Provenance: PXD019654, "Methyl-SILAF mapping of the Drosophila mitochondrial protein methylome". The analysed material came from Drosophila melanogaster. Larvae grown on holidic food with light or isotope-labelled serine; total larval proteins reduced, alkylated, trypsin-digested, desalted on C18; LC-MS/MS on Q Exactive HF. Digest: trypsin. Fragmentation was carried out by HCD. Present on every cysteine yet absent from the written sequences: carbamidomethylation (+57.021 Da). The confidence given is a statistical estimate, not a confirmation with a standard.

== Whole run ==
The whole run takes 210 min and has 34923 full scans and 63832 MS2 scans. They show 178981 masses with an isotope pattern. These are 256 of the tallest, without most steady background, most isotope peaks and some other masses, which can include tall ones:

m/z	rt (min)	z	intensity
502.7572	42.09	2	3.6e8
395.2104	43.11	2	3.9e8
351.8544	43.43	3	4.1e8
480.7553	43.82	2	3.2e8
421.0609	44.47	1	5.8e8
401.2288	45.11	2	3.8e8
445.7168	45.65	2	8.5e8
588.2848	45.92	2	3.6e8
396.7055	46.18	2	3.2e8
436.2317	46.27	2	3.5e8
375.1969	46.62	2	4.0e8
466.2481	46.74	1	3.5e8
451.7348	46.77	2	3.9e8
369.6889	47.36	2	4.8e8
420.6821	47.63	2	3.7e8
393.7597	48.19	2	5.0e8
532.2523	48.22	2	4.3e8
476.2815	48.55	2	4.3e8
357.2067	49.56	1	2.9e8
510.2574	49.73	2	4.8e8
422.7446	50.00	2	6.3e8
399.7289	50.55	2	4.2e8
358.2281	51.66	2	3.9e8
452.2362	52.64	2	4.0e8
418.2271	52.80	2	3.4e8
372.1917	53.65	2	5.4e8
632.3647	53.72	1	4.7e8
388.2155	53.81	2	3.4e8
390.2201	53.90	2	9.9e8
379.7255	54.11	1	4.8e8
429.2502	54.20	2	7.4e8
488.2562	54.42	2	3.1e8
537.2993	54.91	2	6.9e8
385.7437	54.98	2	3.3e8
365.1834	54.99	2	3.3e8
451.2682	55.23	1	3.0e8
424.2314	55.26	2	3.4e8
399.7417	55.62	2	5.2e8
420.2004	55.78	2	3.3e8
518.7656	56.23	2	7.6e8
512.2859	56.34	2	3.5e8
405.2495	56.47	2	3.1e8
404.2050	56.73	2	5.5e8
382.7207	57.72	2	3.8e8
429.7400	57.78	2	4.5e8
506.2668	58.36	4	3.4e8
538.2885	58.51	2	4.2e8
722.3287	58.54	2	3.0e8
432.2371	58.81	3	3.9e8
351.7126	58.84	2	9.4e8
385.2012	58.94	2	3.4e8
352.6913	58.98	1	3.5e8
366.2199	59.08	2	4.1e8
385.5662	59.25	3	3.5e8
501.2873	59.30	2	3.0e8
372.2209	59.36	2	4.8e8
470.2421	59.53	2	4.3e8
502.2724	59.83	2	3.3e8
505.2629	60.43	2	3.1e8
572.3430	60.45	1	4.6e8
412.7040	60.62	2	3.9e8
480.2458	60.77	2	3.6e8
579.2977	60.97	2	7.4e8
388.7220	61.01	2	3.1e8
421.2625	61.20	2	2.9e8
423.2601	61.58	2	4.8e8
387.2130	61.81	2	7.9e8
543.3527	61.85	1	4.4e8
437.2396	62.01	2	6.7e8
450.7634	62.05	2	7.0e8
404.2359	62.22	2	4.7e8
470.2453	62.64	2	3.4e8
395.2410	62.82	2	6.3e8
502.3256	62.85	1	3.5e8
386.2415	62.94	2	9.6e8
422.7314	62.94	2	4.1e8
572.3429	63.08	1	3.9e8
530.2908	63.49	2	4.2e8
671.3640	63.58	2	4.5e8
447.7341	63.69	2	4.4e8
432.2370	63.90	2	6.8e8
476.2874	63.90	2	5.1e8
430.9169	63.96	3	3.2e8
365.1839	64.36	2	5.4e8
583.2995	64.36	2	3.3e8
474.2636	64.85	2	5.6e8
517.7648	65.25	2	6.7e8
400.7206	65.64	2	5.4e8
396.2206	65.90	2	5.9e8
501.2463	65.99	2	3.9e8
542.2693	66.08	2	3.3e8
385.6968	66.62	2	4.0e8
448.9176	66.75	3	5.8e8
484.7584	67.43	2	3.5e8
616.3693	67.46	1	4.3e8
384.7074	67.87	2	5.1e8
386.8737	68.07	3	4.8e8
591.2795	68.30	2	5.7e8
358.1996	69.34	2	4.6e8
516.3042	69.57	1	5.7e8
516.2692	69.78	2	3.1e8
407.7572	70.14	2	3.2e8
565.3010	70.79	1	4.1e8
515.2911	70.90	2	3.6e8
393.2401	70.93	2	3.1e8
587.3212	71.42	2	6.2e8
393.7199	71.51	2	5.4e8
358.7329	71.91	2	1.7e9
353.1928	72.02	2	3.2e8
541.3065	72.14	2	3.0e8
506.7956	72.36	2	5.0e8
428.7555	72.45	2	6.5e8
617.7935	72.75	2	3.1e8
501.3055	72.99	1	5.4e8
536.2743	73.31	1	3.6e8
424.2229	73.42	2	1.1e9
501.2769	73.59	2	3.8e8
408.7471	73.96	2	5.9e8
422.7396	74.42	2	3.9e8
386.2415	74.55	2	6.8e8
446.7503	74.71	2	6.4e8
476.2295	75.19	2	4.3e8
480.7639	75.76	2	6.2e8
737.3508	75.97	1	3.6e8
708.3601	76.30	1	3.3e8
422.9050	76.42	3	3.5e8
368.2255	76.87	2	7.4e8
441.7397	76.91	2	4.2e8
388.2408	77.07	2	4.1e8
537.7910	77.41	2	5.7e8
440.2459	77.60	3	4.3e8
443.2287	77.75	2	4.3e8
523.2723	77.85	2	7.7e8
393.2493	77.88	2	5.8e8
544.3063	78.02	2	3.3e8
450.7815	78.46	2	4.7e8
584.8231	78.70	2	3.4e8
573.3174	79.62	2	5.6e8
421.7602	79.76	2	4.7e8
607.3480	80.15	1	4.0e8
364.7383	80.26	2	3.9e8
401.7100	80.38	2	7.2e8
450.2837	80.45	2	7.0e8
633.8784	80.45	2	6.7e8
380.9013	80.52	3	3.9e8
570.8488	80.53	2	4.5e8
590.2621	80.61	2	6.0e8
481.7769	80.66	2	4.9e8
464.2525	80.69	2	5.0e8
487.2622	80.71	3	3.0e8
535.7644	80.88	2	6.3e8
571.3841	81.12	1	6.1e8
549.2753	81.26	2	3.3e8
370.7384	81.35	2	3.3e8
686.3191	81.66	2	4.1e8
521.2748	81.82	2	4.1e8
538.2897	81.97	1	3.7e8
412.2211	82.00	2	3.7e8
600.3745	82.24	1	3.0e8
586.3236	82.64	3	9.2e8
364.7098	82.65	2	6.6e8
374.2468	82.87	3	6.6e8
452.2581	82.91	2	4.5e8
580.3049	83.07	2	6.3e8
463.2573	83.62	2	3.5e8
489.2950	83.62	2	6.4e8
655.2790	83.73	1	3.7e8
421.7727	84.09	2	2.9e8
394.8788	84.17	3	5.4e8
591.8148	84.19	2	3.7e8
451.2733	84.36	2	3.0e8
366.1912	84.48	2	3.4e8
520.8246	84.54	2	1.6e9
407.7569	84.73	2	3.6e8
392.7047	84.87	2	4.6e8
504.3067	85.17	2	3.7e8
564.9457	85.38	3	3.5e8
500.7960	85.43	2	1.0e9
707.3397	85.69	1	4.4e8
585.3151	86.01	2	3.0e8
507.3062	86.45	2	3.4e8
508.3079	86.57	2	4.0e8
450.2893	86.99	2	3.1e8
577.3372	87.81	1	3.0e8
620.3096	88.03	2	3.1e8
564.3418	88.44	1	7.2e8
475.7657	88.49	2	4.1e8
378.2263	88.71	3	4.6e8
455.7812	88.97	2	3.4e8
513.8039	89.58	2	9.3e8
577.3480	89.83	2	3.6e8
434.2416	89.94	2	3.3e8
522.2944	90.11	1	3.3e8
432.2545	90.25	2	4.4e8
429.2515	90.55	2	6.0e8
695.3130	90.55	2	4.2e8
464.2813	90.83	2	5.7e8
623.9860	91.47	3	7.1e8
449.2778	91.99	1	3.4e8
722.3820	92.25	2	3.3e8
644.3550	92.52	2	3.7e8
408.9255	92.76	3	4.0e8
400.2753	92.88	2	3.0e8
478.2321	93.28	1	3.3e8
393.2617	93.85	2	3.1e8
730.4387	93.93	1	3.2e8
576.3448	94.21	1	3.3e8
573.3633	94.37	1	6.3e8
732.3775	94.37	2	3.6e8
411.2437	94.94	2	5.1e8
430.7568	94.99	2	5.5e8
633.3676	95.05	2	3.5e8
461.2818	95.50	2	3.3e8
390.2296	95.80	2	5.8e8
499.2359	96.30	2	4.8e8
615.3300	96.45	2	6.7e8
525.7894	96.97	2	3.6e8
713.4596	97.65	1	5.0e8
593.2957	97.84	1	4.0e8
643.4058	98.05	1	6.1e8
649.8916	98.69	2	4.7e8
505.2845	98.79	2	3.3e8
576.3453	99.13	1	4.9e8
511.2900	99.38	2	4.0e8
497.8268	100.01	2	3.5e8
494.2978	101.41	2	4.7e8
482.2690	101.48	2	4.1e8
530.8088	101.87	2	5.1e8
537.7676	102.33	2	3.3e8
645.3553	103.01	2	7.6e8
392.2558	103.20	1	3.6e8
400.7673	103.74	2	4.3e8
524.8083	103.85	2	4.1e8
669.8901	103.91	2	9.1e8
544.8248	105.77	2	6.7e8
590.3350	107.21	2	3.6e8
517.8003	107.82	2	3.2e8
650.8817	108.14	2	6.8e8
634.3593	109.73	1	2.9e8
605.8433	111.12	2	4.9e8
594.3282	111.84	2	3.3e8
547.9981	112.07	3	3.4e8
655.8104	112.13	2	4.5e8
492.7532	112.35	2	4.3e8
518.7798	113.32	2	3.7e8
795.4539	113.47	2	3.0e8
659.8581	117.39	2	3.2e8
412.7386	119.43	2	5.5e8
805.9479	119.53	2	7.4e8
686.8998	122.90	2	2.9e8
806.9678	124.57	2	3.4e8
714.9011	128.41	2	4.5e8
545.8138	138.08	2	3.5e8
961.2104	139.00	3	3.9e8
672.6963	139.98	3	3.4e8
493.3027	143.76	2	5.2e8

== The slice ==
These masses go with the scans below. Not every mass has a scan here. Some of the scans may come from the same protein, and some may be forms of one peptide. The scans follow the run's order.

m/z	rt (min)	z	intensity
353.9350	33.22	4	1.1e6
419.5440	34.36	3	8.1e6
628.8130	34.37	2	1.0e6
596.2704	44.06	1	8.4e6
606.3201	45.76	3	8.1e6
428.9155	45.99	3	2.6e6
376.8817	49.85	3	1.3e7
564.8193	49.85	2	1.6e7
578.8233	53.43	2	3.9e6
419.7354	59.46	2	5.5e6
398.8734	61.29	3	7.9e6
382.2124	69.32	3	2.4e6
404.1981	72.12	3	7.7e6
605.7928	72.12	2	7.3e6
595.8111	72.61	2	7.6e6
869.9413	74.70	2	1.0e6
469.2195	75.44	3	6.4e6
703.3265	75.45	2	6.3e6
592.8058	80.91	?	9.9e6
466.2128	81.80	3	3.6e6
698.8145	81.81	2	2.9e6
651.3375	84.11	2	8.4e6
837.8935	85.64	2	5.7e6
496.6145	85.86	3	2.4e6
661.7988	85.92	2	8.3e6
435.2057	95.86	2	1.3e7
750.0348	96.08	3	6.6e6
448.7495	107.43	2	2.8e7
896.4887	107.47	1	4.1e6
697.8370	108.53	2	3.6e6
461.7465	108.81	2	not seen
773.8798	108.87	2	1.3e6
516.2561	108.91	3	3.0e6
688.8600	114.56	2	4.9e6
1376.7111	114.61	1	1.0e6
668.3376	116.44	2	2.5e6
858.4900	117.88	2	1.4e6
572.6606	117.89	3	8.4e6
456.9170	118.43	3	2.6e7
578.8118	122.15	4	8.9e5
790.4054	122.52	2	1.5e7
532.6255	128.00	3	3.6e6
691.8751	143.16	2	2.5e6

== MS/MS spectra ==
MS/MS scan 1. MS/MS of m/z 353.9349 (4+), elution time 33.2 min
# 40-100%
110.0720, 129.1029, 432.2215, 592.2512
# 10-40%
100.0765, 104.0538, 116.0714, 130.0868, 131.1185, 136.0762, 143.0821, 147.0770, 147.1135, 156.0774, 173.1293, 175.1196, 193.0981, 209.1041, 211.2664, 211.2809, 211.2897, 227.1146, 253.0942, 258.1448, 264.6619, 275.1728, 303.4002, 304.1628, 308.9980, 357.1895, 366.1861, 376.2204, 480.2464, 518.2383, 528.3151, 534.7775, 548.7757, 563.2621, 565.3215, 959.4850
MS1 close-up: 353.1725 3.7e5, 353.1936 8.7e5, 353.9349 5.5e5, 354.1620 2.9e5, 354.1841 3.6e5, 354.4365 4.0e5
Labelled peaks:
147.08  y2
565.32  b5
959.49  b9
480.25  b9 2+
548.78  b10 2+
366.19  b10 3+
110.07  imm(H)
Sequence: RTVAHHEAGHAVAG
Certainty: possible, 60%
Lower-ranked matches: something else - possible, 40%
From: AFG3 like matrix AAA peptidase subunit 2, isoform A (Afg3l2, Q8T4G5), if the peptide is right

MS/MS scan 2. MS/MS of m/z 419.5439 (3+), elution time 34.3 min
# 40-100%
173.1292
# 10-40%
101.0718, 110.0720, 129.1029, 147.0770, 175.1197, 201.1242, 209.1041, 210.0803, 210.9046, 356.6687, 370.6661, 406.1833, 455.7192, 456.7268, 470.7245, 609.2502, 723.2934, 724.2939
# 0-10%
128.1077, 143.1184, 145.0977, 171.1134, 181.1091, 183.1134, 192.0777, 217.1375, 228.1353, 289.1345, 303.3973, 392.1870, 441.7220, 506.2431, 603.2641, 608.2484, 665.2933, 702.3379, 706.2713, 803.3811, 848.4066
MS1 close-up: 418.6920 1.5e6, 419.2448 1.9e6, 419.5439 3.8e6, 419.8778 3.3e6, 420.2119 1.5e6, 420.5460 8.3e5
Labelled peaks:
147.08  y2
848.41  y9
201.12  b2
803.38  b8
470.72  b9 2+
506.24  b10 2+
228.14  y3-H2O
183.11  b2-H2O
173.13  a2
110.07  imm(H)
Sequence: TVAHHEAGHAVAG
Certainty: confident, 99%
Lower-ranked matches: -
From: AFG3 like matrix AAA peptidase subunit 2, isoform A (Afg3l2, Q8T4G5)

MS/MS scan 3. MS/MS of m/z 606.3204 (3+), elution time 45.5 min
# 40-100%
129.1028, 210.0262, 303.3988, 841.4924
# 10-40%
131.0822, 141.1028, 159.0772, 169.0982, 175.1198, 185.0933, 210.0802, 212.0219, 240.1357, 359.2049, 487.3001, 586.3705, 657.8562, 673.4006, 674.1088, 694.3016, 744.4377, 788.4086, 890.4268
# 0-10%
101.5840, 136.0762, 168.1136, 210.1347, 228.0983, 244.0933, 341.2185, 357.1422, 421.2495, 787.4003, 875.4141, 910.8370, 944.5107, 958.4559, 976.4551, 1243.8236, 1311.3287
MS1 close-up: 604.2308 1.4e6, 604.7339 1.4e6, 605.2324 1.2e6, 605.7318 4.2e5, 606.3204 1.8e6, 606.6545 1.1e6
Labelled peaks:
175.12  y1
359.20  y3
487.30  y4
586.37  y5
673.40  y6
744.44  y7
841.49  y8
421.25  y8 2+
657.86  y13 2+
159.08  b2
875.41  b9
976.46  b10
228.10  b3-H2O
357.14  b4-H2O
958.46  b10-H2O
131.08  a2
Sequence: SASEKPSTSTPASVKPSR
Certainty: confident, 99%
Lower-ranked matches: -
From: AFG3 like matrix AAA peptidase subunit 2, isoform A (Afg3l2, Q8T4G5)

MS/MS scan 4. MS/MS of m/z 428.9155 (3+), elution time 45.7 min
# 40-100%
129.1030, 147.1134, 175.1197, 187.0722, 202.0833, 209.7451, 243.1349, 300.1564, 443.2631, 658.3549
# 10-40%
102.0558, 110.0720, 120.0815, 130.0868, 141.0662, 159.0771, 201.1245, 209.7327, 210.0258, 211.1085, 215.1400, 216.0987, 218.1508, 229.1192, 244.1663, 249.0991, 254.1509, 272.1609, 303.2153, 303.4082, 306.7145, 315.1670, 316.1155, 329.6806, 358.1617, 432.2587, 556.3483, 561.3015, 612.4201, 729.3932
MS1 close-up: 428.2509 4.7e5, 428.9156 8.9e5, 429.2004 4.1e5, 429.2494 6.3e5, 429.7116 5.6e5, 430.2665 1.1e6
Labelled peaks:
175.12  y1
303.22  y2
432.26  y3
561.30  y4
658.35  y5
329.68  y5 2+
729.39  y6
443.26  b4
556.35  b5
315.17  internal TNV
102.06  imm(E)
Sequence: KTNVLAPEEKR
Certainty: confident, 99%
Lower-ranked matches: -
From: AFG3 like matrix AAA peptidase subunit 2, isoform A (Afg3l2, Q8T4G5)

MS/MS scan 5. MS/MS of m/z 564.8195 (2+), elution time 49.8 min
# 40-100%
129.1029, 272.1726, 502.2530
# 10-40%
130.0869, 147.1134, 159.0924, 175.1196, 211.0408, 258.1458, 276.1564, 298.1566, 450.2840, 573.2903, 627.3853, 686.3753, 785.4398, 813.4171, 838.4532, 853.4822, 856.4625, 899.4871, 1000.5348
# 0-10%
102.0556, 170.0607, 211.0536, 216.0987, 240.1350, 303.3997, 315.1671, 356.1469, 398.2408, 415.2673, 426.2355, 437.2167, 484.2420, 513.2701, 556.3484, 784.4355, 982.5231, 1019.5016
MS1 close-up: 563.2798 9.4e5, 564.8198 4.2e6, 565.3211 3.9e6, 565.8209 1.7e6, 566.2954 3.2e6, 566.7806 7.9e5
Against scan 4, the neutral mass is about 156.10 Da lighter. Recurring here: that scan's b5. Shifted by that mass: scan 4's y2 to 147.11 (y1 here), y3 to 276.16 (y2 here), y5 to 502.25 (y4 here), y6 to 573.29 (y5 here).
Labelled peaks:
147.11  y1
276.16  y2
502.25  y4
573.29  y5
686.38  y6
785.44  y7
899.49  y8
1000.53  y9
556.35  b5
627.39  b6
853.48  b8
982.52  b9
129.10  y1-H2O
130.09  y1-NH3
258.15  y2-H2O
484.24  y4-H2O
426.24  b4-NH3
216.10  internal TN
315.17  internal TNV
356.15  internal PEE
398.24  internal NVLA
102.06  imm(E)
Sequence: KTNVLAPEEK
Certainty: confident, 99%
Lower-ranked matches: -
From: AFG3 like matrix AAA peptidase subunit 2, isoform A (Afg3l2, Q8T4G5)

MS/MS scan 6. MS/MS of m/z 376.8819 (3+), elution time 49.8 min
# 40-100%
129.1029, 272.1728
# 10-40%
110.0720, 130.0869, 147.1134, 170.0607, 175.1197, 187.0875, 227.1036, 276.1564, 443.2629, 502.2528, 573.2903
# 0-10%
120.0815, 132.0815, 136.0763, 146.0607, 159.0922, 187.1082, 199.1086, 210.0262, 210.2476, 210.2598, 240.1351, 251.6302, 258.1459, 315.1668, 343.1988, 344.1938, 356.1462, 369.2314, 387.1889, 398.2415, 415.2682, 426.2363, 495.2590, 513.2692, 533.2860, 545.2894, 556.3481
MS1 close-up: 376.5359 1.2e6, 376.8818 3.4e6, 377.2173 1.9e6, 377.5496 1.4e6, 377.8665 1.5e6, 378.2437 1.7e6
Same neutral mass as scan 5, in a different charge state and at about the same time. The peaks in common include scan 5's b5, y1, y2, y4 and y5.
Labelled peaks:
147.11  y1
276.16  y2
502.25  y4
251.63  y4 2+
573.29  y5
344.19  b3
443.26  b4
556.35  b5
129.10  y1-H2O
130.09  y1-NH3
258.15  y2-H2O
387.19  y3-H2O
426.24  b4-NH3
415.27  a4
315.17  internal TNV
356.15  internal PEE
398.24  internal NVLA
Sequence: KTNVLAPEEK
Certainty: confident, 99%
Lower-ranked matches: -
From: AFG3 like matrix AAA peptidase subunit 2, isoform A (Afg3l2, Q8T4G5)

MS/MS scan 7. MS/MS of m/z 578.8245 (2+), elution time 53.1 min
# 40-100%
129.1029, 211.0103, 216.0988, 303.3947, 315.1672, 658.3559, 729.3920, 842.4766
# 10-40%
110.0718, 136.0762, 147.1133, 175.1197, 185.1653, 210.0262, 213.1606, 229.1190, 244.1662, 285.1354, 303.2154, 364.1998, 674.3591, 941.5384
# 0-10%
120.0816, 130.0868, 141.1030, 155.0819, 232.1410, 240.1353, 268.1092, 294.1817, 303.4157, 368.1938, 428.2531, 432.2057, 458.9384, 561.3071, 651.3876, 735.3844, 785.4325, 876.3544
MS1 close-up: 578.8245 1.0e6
Relative to scan 4, the neutral mass is about 128.09 Da lighter. Shared peaks include that scan's y1, y2, y4, y5 and y6. Moved by the same mass: that scan's b4 to 315.17 (b3 here), b5 to 428.25 (b4 here).
Labelled peaks:
175.12  y1
303.22  y2
561.31  y4
658.36  y5
729.39  y6
842.48  y7
941.54  y8
216.10  b2
315.17  b3
428.25  b4
185.17  internal VL-CO
213.16  internal VL
Sequence: TNVLAPEEKR
Certainty: confident, 99%
Lower-ranked matches: -
From: AFG3 like matrix AAA peptidase subunit 2, isoform A (Afg3l2, Q8T4G5)

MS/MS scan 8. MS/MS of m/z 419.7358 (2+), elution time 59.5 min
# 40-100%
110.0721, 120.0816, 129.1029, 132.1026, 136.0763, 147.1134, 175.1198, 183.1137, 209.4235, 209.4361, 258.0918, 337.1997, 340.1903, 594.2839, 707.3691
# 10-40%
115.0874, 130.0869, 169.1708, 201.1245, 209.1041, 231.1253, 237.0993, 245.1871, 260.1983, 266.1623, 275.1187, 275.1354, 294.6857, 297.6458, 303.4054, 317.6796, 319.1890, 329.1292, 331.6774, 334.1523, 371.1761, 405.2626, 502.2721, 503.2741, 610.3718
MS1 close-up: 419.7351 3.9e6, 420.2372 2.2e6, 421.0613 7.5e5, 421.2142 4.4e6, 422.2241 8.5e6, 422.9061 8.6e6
Labelled peaks:
132.10  y1
245.19  y2
502.27  y4
266.16  b2
337.20  b3
594.28  b5
297.65  b5 2+
707.37  b6
319.19  b3-H2O
329.13  internal APC
371.18  internal PCI
110.07  imm(H)
Sequence: KHAPCIL
Certainty: probable, 85%
Lower-ranked matches: something else - unlikely, 15%
From: AFG3 like matrix AAA peptidase subunit 2, isoform A (Afg3l2, Q8T4G5)

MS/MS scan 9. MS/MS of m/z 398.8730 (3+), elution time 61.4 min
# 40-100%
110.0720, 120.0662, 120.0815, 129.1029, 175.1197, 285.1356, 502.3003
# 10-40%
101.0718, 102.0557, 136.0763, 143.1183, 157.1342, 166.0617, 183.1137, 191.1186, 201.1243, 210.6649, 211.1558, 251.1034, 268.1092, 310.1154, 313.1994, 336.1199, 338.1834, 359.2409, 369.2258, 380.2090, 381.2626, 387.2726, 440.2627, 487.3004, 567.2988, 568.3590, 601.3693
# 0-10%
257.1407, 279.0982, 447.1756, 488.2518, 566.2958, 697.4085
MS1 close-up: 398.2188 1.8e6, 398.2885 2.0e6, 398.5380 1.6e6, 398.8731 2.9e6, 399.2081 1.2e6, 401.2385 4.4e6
Labelled peaks:
175.12  y1
369.23  y3
440.26  y4
568.36  y5
697.41  y6
488.25  y8 2+
191.12  a2
102.06  imm(E)
120.08  imm(F)
136.08  imm(Y)
Sequence: AFDYEKAPPR via the M+1 peak
Certainty: confident, 99%
Lower-ranked matches: -
From: GEO07594p1 (mRpS17, Q9W199)

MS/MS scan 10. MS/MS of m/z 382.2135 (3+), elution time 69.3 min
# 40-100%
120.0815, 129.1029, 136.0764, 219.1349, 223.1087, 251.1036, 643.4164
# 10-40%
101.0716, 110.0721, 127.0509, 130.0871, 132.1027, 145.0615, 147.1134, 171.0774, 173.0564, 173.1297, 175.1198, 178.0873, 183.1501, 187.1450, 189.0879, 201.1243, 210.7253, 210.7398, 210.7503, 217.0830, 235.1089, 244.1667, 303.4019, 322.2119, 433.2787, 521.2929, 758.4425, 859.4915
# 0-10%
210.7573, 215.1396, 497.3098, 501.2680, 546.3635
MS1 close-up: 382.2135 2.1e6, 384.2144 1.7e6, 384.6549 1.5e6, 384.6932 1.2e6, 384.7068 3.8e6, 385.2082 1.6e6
Labelled peaks:
147.11  y1
433.28  y4
546.36  y5
643.42  y6
322.21  y6 2+
758.44  y7
859.49  y8
173.06  b2
129.10  y1-H2O
130.09  y1-NH3
145.06  a2
497.31  internal PLTGK
Sequence: GDITDPLTGKK
Certainty: confident, 99%
Lower-ranked matches: -
From: GEO07594p1 (mRpS17, Q9W199)

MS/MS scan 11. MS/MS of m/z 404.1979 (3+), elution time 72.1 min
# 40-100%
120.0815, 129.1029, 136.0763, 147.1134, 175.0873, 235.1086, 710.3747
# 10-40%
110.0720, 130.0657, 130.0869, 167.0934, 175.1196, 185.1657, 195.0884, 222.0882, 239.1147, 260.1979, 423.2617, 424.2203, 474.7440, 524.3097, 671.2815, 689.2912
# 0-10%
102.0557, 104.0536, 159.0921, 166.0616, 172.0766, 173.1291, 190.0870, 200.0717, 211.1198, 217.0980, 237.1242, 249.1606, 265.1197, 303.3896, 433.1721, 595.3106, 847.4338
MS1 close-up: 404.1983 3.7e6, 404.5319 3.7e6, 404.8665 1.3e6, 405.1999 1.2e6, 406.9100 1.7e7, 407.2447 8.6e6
Labelled peaks:
147.11  y1
260.20  y2
423.26  y3
524.31  y4
710.37  y6
847.43  y7
424.22  y7 2+
474.74  y8 2+
129.10  y1-H2O
130.09  y1-NH3
235.11  a2
167.09  internal HG-CO
195.09  internal HG
211.12  internal TH-CO
237.12  internal TY-CO
239.11  internal TH
265.12  internal TY
102.06  imm(E)
110.07  imm(H)
120.08  imm(F)
136.08  imm(Y)
Sequence: DFTHGETYIK
Certainty: confident, 99%
Lower-ranked matches: -
From: GEO07594p1 (mRpS17, Q9W199)

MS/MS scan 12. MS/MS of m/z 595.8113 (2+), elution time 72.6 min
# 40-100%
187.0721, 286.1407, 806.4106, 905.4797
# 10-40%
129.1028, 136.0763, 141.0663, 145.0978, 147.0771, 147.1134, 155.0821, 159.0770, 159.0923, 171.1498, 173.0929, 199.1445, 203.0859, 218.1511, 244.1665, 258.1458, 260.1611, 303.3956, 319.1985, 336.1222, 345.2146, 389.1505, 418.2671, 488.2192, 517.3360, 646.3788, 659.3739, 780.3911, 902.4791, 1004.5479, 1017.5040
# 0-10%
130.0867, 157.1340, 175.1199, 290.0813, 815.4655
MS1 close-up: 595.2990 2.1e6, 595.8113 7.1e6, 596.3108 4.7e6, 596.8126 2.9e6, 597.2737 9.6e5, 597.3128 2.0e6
Labelled peaks: none made
Sequence: no reliable match

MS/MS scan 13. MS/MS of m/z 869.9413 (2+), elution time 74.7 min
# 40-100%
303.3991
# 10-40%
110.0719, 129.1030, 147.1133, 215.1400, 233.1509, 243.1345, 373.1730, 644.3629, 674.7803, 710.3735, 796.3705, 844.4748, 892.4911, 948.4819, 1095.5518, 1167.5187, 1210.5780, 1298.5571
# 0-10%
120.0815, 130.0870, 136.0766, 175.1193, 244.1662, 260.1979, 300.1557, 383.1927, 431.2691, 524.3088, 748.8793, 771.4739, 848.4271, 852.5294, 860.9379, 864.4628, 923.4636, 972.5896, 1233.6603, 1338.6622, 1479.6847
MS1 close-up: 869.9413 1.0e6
Compared with scan 11, the neutral mass is about 528.30 Da heavier. Shared peaks include that scan's y1, y2, y4 and y6.
Labelled peaks:
147.11  y1
260.20  y2
524.31  y4
710.37  y6
948.48  y8
1095.55  y9
1210.58  y10
1338.66  y11
748.88  y13 2+
243.13  b2
300.16  b3
1479.68  b13
129.10  y1-H2O
130.09  y1-NH3
383.19  b4-H2O
215.14  a2
860.94  precursor-H2O 2+
110.07  imm(H)
120.08  imm(F)
136.08  imm(Y)
Sequence: LEGTKDFTHGETYIK
Certainty: confident, 99%
Lower-ranked matches: -
From: GEO07594p1 (mRpS17, Q9W199)

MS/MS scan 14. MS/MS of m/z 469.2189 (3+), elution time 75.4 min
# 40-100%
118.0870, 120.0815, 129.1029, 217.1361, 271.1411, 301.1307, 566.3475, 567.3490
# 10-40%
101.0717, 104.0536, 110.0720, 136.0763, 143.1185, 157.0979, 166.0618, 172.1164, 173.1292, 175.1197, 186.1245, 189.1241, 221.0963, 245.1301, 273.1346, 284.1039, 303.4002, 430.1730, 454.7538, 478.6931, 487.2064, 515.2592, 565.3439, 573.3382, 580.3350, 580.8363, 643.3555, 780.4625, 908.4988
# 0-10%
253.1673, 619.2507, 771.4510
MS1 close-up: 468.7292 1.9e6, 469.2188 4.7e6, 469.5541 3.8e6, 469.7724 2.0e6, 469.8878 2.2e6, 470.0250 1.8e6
Labelled peaks:
118.09  y1
189.12  y2
301.13  b2
430.17  b3
487.21  b8 2+
478.69  b8-NH3 2+
273.13  a2
101.07  imm(Q)
110.07  imm(H)
120.08  imm(F)
136.08  imm(Y)
Sequence: YHEDGKDQPFAV
Certainty: probable, 90%
Lower-ranked matches: -
From: GEO07594p1 (mRpS17, Q9W199)

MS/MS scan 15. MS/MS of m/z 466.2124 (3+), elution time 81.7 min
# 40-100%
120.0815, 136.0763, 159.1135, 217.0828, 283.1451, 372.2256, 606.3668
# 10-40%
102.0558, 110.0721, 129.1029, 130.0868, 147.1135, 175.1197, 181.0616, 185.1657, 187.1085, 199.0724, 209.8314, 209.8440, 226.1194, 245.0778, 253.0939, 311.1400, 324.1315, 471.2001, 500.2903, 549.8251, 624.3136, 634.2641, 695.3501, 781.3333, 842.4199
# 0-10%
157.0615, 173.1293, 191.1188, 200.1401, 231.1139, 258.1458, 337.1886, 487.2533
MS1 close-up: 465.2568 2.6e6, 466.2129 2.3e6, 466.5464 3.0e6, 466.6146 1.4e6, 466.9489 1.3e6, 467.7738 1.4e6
Labelled peaks:
147.11  y1
372.23  y3
487.25  y4
624.31  y5
695.35  y6
842.42  y7
245.08  b2
129.10  y1-H2O
130.09  y1-NH3
258.15  y2-NH3
217.08  a2
226.12  internal PQ
253.09  internal HD
283.15  internal FY-CO
311.14  internal FY
324.13  internal AHD
471.20  internal FAHD
102.06  imm(E)
110.07  imm(H)
120.08  imm(F)
136.08  imm(Y)
Sequence: DEFYFAHDPQK
Certainty: confident, 99%
Lower-ranked matches: -
From: GEO07594p1 (mRpS17, Q9W199)

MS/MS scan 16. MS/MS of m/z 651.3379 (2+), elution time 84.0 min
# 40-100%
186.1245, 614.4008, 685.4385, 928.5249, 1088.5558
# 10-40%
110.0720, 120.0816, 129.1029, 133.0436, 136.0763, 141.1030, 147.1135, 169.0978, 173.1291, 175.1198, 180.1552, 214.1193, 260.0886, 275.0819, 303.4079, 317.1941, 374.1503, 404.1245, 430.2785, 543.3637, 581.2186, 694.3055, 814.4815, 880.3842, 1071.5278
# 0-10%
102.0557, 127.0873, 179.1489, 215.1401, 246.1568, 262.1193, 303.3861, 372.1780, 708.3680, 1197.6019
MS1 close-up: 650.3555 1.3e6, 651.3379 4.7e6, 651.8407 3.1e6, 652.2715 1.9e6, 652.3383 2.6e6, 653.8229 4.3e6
Labelled peaks:
175.12  y1
246.16  y2
317.19  y3
430.28  y4
543.36  y5
614.40  y6
685.44  y7
814.48  y8
928.52  y9
1088.56  y10
214.12  b2
374.15  b3
1071.53  y10-NH3
186.12  a2
275.08  internal CN
404.12  internal CNE
102.06  imm(E)
133.04  imm(C(cam))
Sequence: NVCNEAALIAAR
Certainty: confident, 99%
Lower-ranked matches: -
From: AFG3 like matrix AAA peptidase subunit 2, isoform A (Afg3l2, Q8T4G5)

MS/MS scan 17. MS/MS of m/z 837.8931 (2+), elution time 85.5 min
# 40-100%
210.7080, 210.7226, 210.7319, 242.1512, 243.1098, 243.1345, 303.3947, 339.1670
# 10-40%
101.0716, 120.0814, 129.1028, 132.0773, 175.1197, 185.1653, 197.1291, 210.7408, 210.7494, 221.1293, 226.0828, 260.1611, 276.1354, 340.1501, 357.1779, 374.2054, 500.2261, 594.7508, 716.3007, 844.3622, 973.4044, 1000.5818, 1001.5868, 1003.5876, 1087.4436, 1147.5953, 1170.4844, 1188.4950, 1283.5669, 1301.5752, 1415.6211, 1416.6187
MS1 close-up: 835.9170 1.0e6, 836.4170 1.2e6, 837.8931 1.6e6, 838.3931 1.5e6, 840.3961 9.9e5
Labelled peaks:
260.16  y2
374.21  y3
500.23  b5
716.30  b7
844.36  b8
973.40  b9
1087.44  b10
1188.50  b11
594.75  b11 2+
1301.58  b12
1415.62  b13
242.15  y2-H2O
243.13  y2-NH3
357.18  y3-NH3
1170.48  b11-H2O
1283.57  b12-H2O
221.13  a2
101.07  imm(Q)
120.08  imm(F)
1416.62  b13 13C
Sequence: TFGGHSEQENTLNQL
Certainty: confident, 99%
Lower-ranked matches: -
From: AFG3 like matrix AAA peptidase subunit 2, isoform A (Afg3l2, Q8T4G5)

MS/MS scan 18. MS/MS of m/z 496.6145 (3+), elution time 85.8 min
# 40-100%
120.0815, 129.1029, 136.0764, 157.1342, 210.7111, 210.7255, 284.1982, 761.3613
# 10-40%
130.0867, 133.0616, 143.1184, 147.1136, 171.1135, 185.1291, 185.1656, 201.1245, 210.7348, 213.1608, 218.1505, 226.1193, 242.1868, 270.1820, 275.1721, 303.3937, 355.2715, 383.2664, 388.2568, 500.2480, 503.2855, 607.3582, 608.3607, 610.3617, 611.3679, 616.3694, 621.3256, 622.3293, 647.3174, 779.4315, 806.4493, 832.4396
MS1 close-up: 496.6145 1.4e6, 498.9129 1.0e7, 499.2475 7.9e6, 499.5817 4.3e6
Labelled peaks:
147.11  y1
218.15  y2
275.17  y3
388.26  y4
503.29  y5
616.37  y6
779.43  y7
242.19  b2
129.10  y1-H2O
130.09  y1-NH3
201.12  y2-NH3
136.08  imm(Y)
Sequence: LKNPQQYIDLGAK
Certainty: confident, 99%
Lower-ranked matches: -
From: AFG3 like matrix AAA peptidase subunit 2, isoform A (Afg3l2, Q8T4G5)

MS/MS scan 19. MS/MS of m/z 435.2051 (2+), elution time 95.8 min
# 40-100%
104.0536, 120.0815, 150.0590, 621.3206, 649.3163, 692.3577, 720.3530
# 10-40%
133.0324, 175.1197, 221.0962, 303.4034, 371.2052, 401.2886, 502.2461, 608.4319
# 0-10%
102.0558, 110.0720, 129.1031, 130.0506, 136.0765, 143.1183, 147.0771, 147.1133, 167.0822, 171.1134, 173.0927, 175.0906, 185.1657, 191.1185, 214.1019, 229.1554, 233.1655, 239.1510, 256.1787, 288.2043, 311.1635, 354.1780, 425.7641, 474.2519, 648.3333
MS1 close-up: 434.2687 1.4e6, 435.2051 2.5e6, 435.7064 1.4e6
Labelled peaks:
150.06  y1
221.10  y2
256.18  b2
371.21  b3
502.25  b4
649.32  b5
720.35  b6
239.15  b2-NH3
354.18  b3-NH3
474.25  a4
621.32  a5
692.36  a6
104.05  imm(M)
120.08  imm(F)
Sequence: VRDMFAM
Certainty: confident, 98%
Lower-ranked matches: -
From: AFG3 like matrix AAA peptidase subunit 2, isoform A (Afg3l2, Q8T4G5)

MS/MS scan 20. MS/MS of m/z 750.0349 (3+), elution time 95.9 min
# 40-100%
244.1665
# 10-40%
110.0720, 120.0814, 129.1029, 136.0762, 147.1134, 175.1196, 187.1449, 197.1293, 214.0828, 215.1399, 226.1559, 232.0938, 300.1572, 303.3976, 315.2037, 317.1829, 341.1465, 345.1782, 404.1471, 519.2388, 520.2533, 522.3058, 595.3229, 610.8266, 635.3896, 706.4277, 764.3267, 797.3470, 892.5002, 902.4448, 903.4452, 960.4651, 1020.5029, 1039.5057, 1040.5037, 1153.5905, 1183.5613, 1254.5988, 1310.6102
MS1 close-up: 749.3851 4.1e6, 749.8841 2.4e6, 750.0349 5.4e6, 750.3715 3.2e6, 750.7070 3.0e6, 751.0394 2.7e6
Labelled peaks:
147.11  y1
764.33  y7
1310.61  y12
960.47  y18 2+
215.14  b2
129.10  y1-H2O
197.13  b2-H2O
187.14  a2
120.08  imm(F)
Sequence: LTNPNEIGVGFKDVAGCEEAK
Certainty: probable, 90%
Lower-ranked matches: -
From: AFG3 like matrix AAA peptidase subunit 2, isoform A (Afg3l2, Q8T4G5)
Probable co-eluting peptide: SSGIIHFNYYAPK, 2+, precursor 748.89. Ions: b3 232.09, y2 244.17, y3 315.20, b4 345.18, b6 595.32, y7 902.44, y8 1039.51

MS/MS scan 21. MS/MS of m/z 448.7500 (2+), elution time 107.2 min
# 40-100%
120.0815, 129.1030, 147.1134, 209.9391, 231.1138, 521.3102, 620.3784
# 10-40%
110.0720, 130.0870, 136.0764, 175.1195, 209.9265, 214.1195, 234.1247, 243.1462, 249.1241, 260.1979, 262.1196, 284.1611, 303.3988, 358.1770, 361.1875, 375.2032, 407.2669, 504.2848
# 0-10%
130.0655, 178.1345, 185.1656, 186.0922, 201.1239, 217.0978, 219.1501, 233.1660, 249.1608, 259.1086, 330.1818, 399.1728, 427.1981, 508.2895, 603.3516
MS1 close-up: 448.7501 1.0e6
Labelled peaks:
147.11  y1
260.20  y2
407.27  y3
521.31  y4
620.38  y5
129.10  y1-H2O
130.09  y1-NH3
504.28  y4-NH3
603.35  y5-NH3
259.11  b2-H2O
358.18  b3-H2O
249.12  a2
214.12  internal VN
234.12  internal NF-CO
262.12  internal NF
361.19  internal FVN
375.20  internal NFL
120.08  imm(F)
Sequence: EFVNFLK
Certainty: confident, 99%
Lower-ranked matches: -
From: AFG3 like matrix AAA peptidase subunit 2, isoform A (Afg3l2, Q8T4G5)

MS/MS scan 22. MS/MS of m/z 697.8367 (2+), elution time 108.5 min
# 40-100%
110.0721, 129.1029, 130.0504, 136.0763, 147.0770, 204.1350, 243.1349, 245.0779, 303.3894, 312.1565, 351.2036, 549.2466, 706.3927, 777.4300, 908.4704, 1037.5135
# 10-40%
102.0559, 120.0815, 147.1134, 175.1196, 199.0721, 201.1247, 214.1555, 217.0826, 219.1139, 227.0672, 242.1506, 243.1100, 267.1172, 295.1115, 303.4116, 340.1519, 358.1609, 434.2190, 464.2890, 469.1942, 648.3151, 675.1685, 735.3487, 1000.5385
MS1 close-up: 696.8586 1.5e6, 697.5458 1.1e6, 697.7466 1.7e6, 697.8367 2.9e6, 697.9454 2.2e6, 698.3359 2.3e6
Labelled peaks:
147.11  y1
204.14  y2
351.20  y3
464.29  y4
706.39  y6
777.43  y7
908.47  y8
1037.51  y9
245.08  b2
358.16  b3
129.10  y1-H2O
227.07  b2-H2O
340.15  b3-H2O
469.19  b4-H2O
102.06  a1
217.08  a2
214.16  internal QL-CO
242.15  internal QL
243.11  internal NQ
243.13  internal IE
120.08  imm(F)
Sequence: EDIEMANQLFGK
Certainty: confident, 99%
Lower-ranked matches: -
From: GEO07594p1 (mRpS17, Q9W199)

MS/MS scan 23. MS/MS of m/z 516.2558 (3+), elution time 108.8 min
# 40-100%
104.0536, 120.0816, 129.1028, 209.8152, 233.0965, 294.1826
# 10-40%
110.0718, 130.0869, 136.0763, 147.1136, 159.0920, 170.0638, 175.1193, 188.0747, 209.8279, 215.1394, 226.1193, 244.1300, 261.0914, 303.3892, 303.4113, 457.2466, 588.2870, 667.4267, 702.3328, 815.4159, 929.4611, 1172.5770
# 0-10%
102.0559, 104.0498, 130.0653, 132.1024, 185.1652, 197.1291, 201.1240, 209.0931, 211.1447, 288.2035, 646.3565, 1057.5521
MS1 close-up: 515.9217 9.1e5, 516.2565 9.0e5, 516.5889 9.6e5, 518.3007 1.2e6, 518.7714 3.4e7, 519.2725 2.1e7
Labelled peaks:
147.11  y1
294.18  y2
457.25  y3
588.29  y4
702.33  y5
815.42  y6
929.46  y7
1057.55  y8
1172.58  y9
261.09  b2
129.10  y1-H2O
130.09  y1-NH3
233.10  a2
244.13  internal DK
102.06  imm(E)
104.05  imm(M)
120.08  imm(F)
136.08  imm(Y)
Sequence: MELDKNLNMYFK via the M+1 peak
Certainty: confident, 99%
Lower-ranked matches: -
From: GEO07594p1 (mRpS17, Q9W199)

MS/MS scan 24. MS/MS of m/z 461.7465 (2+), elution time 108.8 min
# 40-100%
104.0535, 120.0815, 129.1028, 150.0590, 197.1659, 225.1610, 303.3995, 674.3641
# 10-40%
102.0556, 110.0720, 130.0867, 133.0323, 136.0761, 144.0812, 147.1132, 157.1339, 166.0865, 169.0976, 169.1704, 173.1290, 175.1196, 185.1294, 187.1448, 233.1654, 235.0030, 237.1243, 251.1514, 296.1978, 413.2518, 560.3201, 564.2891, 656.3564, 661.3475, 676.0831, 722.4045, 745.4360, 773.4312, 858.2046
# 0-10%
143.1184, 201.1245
Labelled peaks:
150.06  y1
413.25  b5
560.32  b6
674.36  b8
773.43  b9
169.10  b2-NH3
656.36  b8-H2O
745.44  a9
104.05  imm(M)
120.08  imm(F)
Sequence: KGGGLFGGVM
Certainty: probable, 85%
Lower-ranked matches: something else - unlikely, 15%
From: AFG3 like matrix AAA peptidase subunit 2, isoform A (Afg3l2, Q8T4G5)

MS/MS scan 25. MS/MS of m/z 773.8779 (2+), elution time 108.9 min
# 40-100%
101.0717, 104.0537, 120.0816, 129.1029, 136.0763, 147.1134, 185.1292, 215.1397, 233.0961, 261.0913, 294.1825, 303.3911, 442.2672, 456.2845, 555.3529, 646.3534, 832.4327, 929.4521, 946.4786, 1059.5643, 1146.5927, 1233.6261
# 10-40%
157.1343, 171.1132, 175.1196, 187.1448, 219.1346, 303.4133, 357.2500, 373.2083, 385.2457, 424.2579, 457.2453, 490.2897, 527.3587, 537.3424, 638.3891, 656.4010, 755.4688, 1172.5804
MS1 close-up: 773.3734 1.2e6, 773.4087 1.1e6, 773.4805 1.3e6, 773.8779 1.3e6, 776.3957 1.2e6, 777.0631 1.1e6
Labelled peaks:
147.11  y1
294.18  y2
457.25  y3
929.45  y7
1172.58  y9
261.09  b2
129.10  y1-H2O
233.10  a2
104.05  imm(M)
120.08  imm(F)
136.08  imm(Y)
Sequence: MELDKNLNMYFK via the M+1 peak
Certainty: confident, 99%
Lower-ranked matches: -
From: GEO07594p1 (mRpS17, Q9W199)

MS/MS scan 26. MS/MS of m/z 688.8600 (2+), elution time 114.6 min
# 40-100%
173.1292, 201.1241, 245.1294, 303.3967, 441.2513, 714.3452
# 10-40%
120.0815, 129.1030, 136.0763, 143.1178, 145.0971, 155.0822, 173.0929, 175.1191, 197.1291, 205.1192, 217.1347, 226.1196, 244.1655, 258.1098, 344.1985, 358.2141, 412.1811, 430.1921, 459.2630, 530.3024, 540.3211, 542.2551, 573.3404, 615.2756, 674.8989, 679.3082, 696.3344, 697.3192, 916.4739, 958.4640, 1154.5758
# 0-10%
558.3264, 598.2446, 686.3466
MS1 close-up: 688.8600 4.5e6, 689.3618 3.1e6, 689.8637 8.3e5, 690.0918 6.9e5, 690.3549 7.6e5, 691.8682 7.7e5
Labelled peaks:
205.12  y2
173.09  b2
430.19  b5
615.28  b7
714.35  b8
958.46  b10
155.08  b2-H2O
226.12  b3-H2O
412.18  b5-H2O
598.24  b7-NH3
696.33  b8-H2O
697.32  b8-NH3
145.10  a2
686.35  a8
258.11  internal AGE
344.20  internal VPF
358.21  internal PFI
459.26  internal PFIT
120.08  imm(F)
Sequence: ATAGEANVPFITVS
Certainty: probable, 90%
Lower-ranked matches: -
From: AFG3 like matrix AAA peptidase subunit 2, isoform A (Afg3l2, Q8T4G5)

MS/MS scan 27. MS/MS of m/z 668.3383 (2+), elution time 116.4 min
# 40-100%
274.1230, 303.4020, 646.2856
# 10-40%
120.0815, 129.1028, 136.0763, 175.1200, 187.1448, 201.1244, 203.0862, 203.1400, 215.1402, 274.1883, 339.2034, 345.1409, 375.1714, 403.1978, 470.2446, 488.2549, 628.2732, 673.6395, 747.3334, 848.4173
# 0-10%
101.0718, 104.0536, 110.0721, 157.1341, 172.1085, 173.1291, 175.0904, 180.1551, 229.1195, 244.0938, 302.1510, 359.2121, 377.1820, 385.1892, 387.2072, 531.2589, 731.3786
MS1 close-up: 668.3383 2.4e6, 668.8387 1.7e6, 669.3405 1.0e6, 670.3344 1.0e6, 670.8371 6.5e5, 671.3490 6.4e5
Labelled peaks:
203.14  y2
848.42  y9
203.09  b2
274.12  b3
387.21  b4
488.25  b5
470.24  b5-H2O
175.09  a2
359.21  a4
244.09  internal GAD
302.15  internal PGF
345.14  internal TGAD
377.18  internal FTGA
403.20  internal TPGF
531.26  internal PGFTGA
104.05  imm(M)
120.08  imm(F)
Sequence: MAALTPGFTGADIA
Certainty: probable, 85%
Lower-ranked matches: something else - unlikely, 15%
From: AFG3 like matrix AAA peptidase subunit 2, isoform A (Afg3l2, Q8T4G5)

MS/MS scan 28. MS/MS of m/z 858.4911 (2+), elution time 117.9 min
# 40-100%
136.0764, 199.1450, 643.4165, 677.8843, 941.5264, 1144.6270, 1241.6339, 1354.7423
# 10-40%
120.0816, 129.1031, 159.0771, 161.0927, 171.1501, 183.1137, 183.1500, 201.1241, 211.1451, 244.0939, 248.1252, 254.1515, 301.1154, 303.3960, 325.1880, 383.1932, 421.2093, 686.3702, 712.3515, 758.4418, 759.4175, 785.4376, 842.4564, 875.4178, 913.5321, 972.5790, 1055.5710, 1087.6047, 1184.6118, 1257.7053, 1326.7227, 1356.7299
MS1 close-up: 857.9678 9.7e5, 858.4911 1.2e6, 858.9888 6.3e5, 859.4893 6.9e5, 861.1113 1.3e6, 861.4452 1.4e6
Labelled peaks:
643.42  y6
758.44  y7
972.58  y9
1087.60  y10
1144.63  y11
1257.71  y12
677.88  y13 2+
759.42  y14 2+
199.15  b2
785.44  b15 2+
129.10  y1-H2O
842.46  y8-NH3
171.15  a2
159.08  internal TG
183.15  internal PL-CO
211.15  internal PL
383.19  internal PLGD
136.08  imm(Y)
Sequence: VVYPLGDITDPLTGKK
Certainty: probable, 90%
Lower-ranked matches: -
From: GEO07594p1 (mRpS17, Q9W199)

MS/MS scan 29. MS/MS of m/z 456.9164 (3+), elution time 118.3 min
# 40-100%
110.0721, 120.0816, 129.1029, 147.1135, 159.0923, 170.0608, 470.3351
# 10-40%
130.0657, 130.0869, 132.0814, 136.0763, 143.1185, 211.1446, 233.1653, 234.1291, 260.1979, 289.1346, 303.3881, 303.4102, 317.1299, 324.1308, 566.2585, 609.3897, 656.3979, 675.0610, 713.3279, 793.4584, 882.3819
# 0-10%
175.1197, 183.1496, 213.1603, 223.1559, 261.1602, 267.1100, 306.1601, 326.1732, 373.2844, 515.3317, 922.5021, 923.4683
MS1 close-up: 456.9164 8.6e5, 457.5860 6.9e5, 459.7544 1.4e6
Labelled peaks:
147.11  y1
260.20  y2
373.28  y3
470.34  y4
656.40  y6
793.46  y7
922.50  y8
129.10  y1-H2O
130.09  y1-NH3
306.16  a2
183.15  internal PL-CO
211.14  internal PL
233.17  internal FL-CO
261.16  internal FL
267.11  internal EH
324.13  internal HAD
326.17  internal DPL
110.07  imm(H)
120.08  imm(F)
159.09  imm(W)
Sequence: WFLEHADPLLK
Certainty: confident, 99%
Lower-ranked matches: -
From: AFG3 like matrix AAA peptidase subunit 2, isoform A (Afg3l2, Q8T4G5)

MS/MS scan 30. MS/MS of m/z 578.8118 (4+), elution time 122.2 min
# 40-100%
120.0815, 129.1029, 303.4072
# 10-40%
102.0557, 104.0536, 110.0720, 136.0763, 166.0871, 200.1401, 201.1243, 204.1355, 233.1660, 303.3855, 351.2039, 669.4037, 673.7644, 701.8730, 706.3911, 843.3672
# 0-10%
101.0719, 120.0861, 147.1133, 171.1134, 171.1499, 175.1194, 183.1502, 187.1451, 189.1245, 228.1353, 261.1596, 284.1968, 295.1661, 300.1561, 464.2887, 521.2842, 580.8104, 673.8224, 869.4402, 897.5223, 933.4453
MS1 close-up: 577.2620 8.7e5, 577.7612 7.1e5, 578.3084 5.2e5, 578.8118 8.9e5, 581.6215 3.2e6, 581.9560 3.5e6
Labelled peaks:
147.11  y1
204.14  y2
351.20  y3
464.29  y4
706.39  y6
580.81  b10 2+
701.87  b12 2+
129.10  y1-H2O
233.17  b5-H2O 2+
261.16  internal LF
101.07  imm(Q)
102.06  imm(E)
104.05  imm(M)
120.08  imm(F)
136.08  imm(Y)
Sequence: KVVVGNYREDIEMANQLFGK via the M+2 peak
Certainty: probable, 90%
Lower-ranked matches: -
From: GEO07594p1 (mRpS17, Q9W199)

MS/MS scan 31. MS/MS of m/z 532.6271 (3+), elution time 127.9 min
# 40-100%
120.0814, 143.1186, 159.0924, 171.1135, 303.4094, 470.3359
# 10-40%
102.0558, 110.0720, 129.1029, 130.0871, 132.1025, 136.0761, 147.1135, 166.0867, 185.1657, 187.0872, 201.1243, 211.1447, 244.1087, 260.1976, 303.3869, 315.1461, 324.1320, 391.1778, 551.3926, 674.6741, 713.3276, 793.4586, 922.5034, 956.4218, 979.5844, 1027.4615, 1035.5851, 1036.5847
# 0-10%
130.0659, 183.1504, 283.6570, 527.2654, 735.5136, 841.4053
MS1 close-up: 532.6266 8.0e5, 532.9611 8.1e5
Relative to scan 29, the neutral mass is about 227.13 Da heavier. Recurring here: scan 29's y1, y2, y4, y7 and y8.
Labelled peaks:
147.11  y1
260.20  y2
470.34  y4
793.46  y7
922.50  y8
1035.59  y9
171.11  b2
129.10  y1-H2O
130.09  y1-NH3
143.12  a2
183.15  internal PL-CO
211.14  internal PL
244.11  internal GW
315.15  internal AGW
324.13  internal HAD
391.18  internal GWF
527.27  internal FLEH
102.06  imm(E)
110.07  imm(H)
120.08  imm(F)
159.09  imm(W)
1036.58  y9 13C
Sequence: VAGWFLEHADPLLK
Certainty: confident, 99%
Lower-ranked matches: -
From: AFG3 like matrix AAA peptidase subunit 2, isoform A (Afg3l2, Q8T4G5)

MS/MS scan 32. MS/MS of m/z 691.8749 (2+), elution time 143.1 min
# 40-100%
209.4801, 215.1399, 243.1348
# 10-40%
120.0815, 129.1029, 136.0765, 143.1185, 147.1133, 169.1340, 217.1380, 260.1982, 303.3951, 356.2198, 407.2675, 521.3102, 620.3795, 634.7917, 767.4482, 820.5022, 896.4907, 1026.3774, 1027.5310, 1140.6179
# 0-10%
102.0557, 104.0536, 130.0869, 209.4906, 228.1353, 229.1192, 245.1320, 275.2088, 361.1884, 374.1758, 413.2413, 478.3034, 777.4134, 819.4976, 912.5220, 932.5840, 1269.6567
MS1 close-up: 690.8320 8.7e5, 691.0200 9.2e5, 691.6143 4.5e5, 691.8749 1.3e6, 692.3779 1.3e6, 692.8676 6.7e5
Relative to scan 21, this peptide measures about 486.25 Da heavier. Recurring here: scan 21's y1, y2, y3, y4 and y5.
Labelled peaks:
147.11  y1
260.20  y2
407.27  y3
521.31  y4
620.38  y5
767.45  y6
896.49  y7
1027.53  y8
1140.62  y9
1269.66  y10
243.13  b2
356.22  b3
129.10  y1-H2O
130.09  y1-NH3
215.14  a2
217.14  internal IM-CO
245.13  internal IM
361.19  internal FVN
374.18  internal EIM
102.06  imm(E)
104.05  imm(M)
120.08  imm(F)
Sequence: IEIMEFVNFLK
Certainty: confident, 99%
Lower-ranked matches: -
From: AFG3 like matrix AAA peptidase subunit 2, isoform A (Afg3l2, Q8T4G5)

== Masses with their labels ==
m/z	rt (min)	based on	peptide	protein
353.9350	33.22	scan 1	RTVAHHEAGHAVAG (uncertain)	Afg3l2, if the peptide is right
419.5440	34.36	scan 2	TVAHHEAGHAVAG	Afg3l2
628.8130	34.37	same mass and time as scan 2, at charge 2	TVAHHEAGHAVAG	Afg3l2
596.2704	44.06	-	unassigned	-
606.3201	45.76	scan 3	SASEKPSTSTPASVKPSR	Afg3l2
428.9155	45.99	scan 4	KTNVLAPEEKR	Afg3l2
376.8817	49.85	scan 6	KTNVLAPEEK	Afg3l2
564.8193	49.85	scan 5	KTNVLAPEEK	Afg3l2
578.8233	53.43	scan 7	TNVLAPEEKR	Afg3l2
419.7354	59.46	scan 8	KHAPCIL	Afg3l2
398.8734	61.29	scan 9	AFDYEKAPPR via the M+1 peak	mRpS17
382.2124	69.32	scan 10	GDITDPLTGKK	mRpS17
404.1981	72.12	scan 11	DFTHGETYIK	mRpS17
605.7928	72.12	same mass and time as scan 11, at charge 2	DFTHGETYIK	mRpS17
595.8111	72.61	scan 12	unassigned	-
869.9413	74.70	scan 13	LEGTKDFTHGETYIK	mRpS17
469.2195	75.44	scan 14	YHEDGKDQPFAV	mRpS17
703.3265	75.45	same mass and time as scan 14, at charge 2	YHEDGKDQPFAV	mRpS17
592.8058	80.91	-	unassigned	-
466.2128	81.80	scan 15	DEFYFAHDPQK	mRpS17
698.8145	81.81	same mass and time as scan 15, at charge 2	DEFYFAHDPQK	mRpS17
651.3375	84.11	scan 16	NVCNEAALIAAR	Afg3l2
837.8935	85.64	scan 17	TFGGHSEQENTLNQL	Afg3l2
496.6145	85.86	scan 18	LKNPQQYIDLGAK	Afg3l2
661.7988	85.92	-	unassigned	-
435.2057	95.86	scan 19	VRDMFAM	Afg3l2
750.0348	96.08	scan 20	LTNPNEIGVGFKDVAGCEEAK	Afg3l2
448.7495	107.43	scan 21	EFVNFLK	Afg3l2
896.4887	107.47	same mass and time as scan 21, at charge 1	EFVNFLK	Afg3l2
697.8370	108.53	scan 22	EDIEMANQLFGK	mRpS17
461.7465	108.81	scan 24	KGGGLFGGVM	Afg3l2
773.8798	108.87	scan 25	MELDKNLNMYFK via the M+1 peak	mRpS17
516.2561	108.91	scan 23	MELDKNLNMYFK via the M+1 peak	mRpS17
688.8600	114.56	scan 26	ATAGEANVPFITVS	Afg3l2
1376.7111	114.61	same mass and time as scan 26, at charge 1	ATAGEANVPFITVS	Afg3l2
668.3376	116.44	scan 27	MAALTPGFTGADIA	Afg3l2
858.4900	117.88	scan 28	VVYPLGDITDPLTGKK	mRpS17
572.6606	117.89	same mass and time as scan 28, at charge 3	VVYPLGDITDPLTGKK	mRpS17
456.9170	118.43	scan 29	WFLEHADPLLK	Afg3l2
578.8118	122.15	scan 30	KVVVGNYREDIEMANQLFGK via the M+2 peak	mRpS17
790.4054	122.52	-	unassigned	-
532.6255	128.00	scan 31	VAGWFLEHADPLLK	Afg3l2
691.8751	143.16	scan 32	IEIMEFVNFLK	Afg3l2

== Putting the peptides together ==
- Scans 2, 3, 4, 5, 6, 7, 8, 16, 17, 18, 19, 20, 21, 24, 26, 27, 29, 31 and 32: 18 peptides of AFG3 like matrix AAA peptidase subunit 2, isoform A (Afg3l2, Q8T4G5). These scans cover residues 100-117, 302-311, 317-359, 380-393, 409-415, 418-424, 440-454, 527-552 and 577-611 of its 826 residues. Scan 1 may belong here too.
- Scans 9, 10, 11, 13, 14, 15, 22, 23, 25, 28 and 30: 10 peptides of GEO07594p1 (mRpS17, Q9W199). These scans cover residues 28-39, 41-51, 79-113, 117-126 and 129-155 of its 155 residues.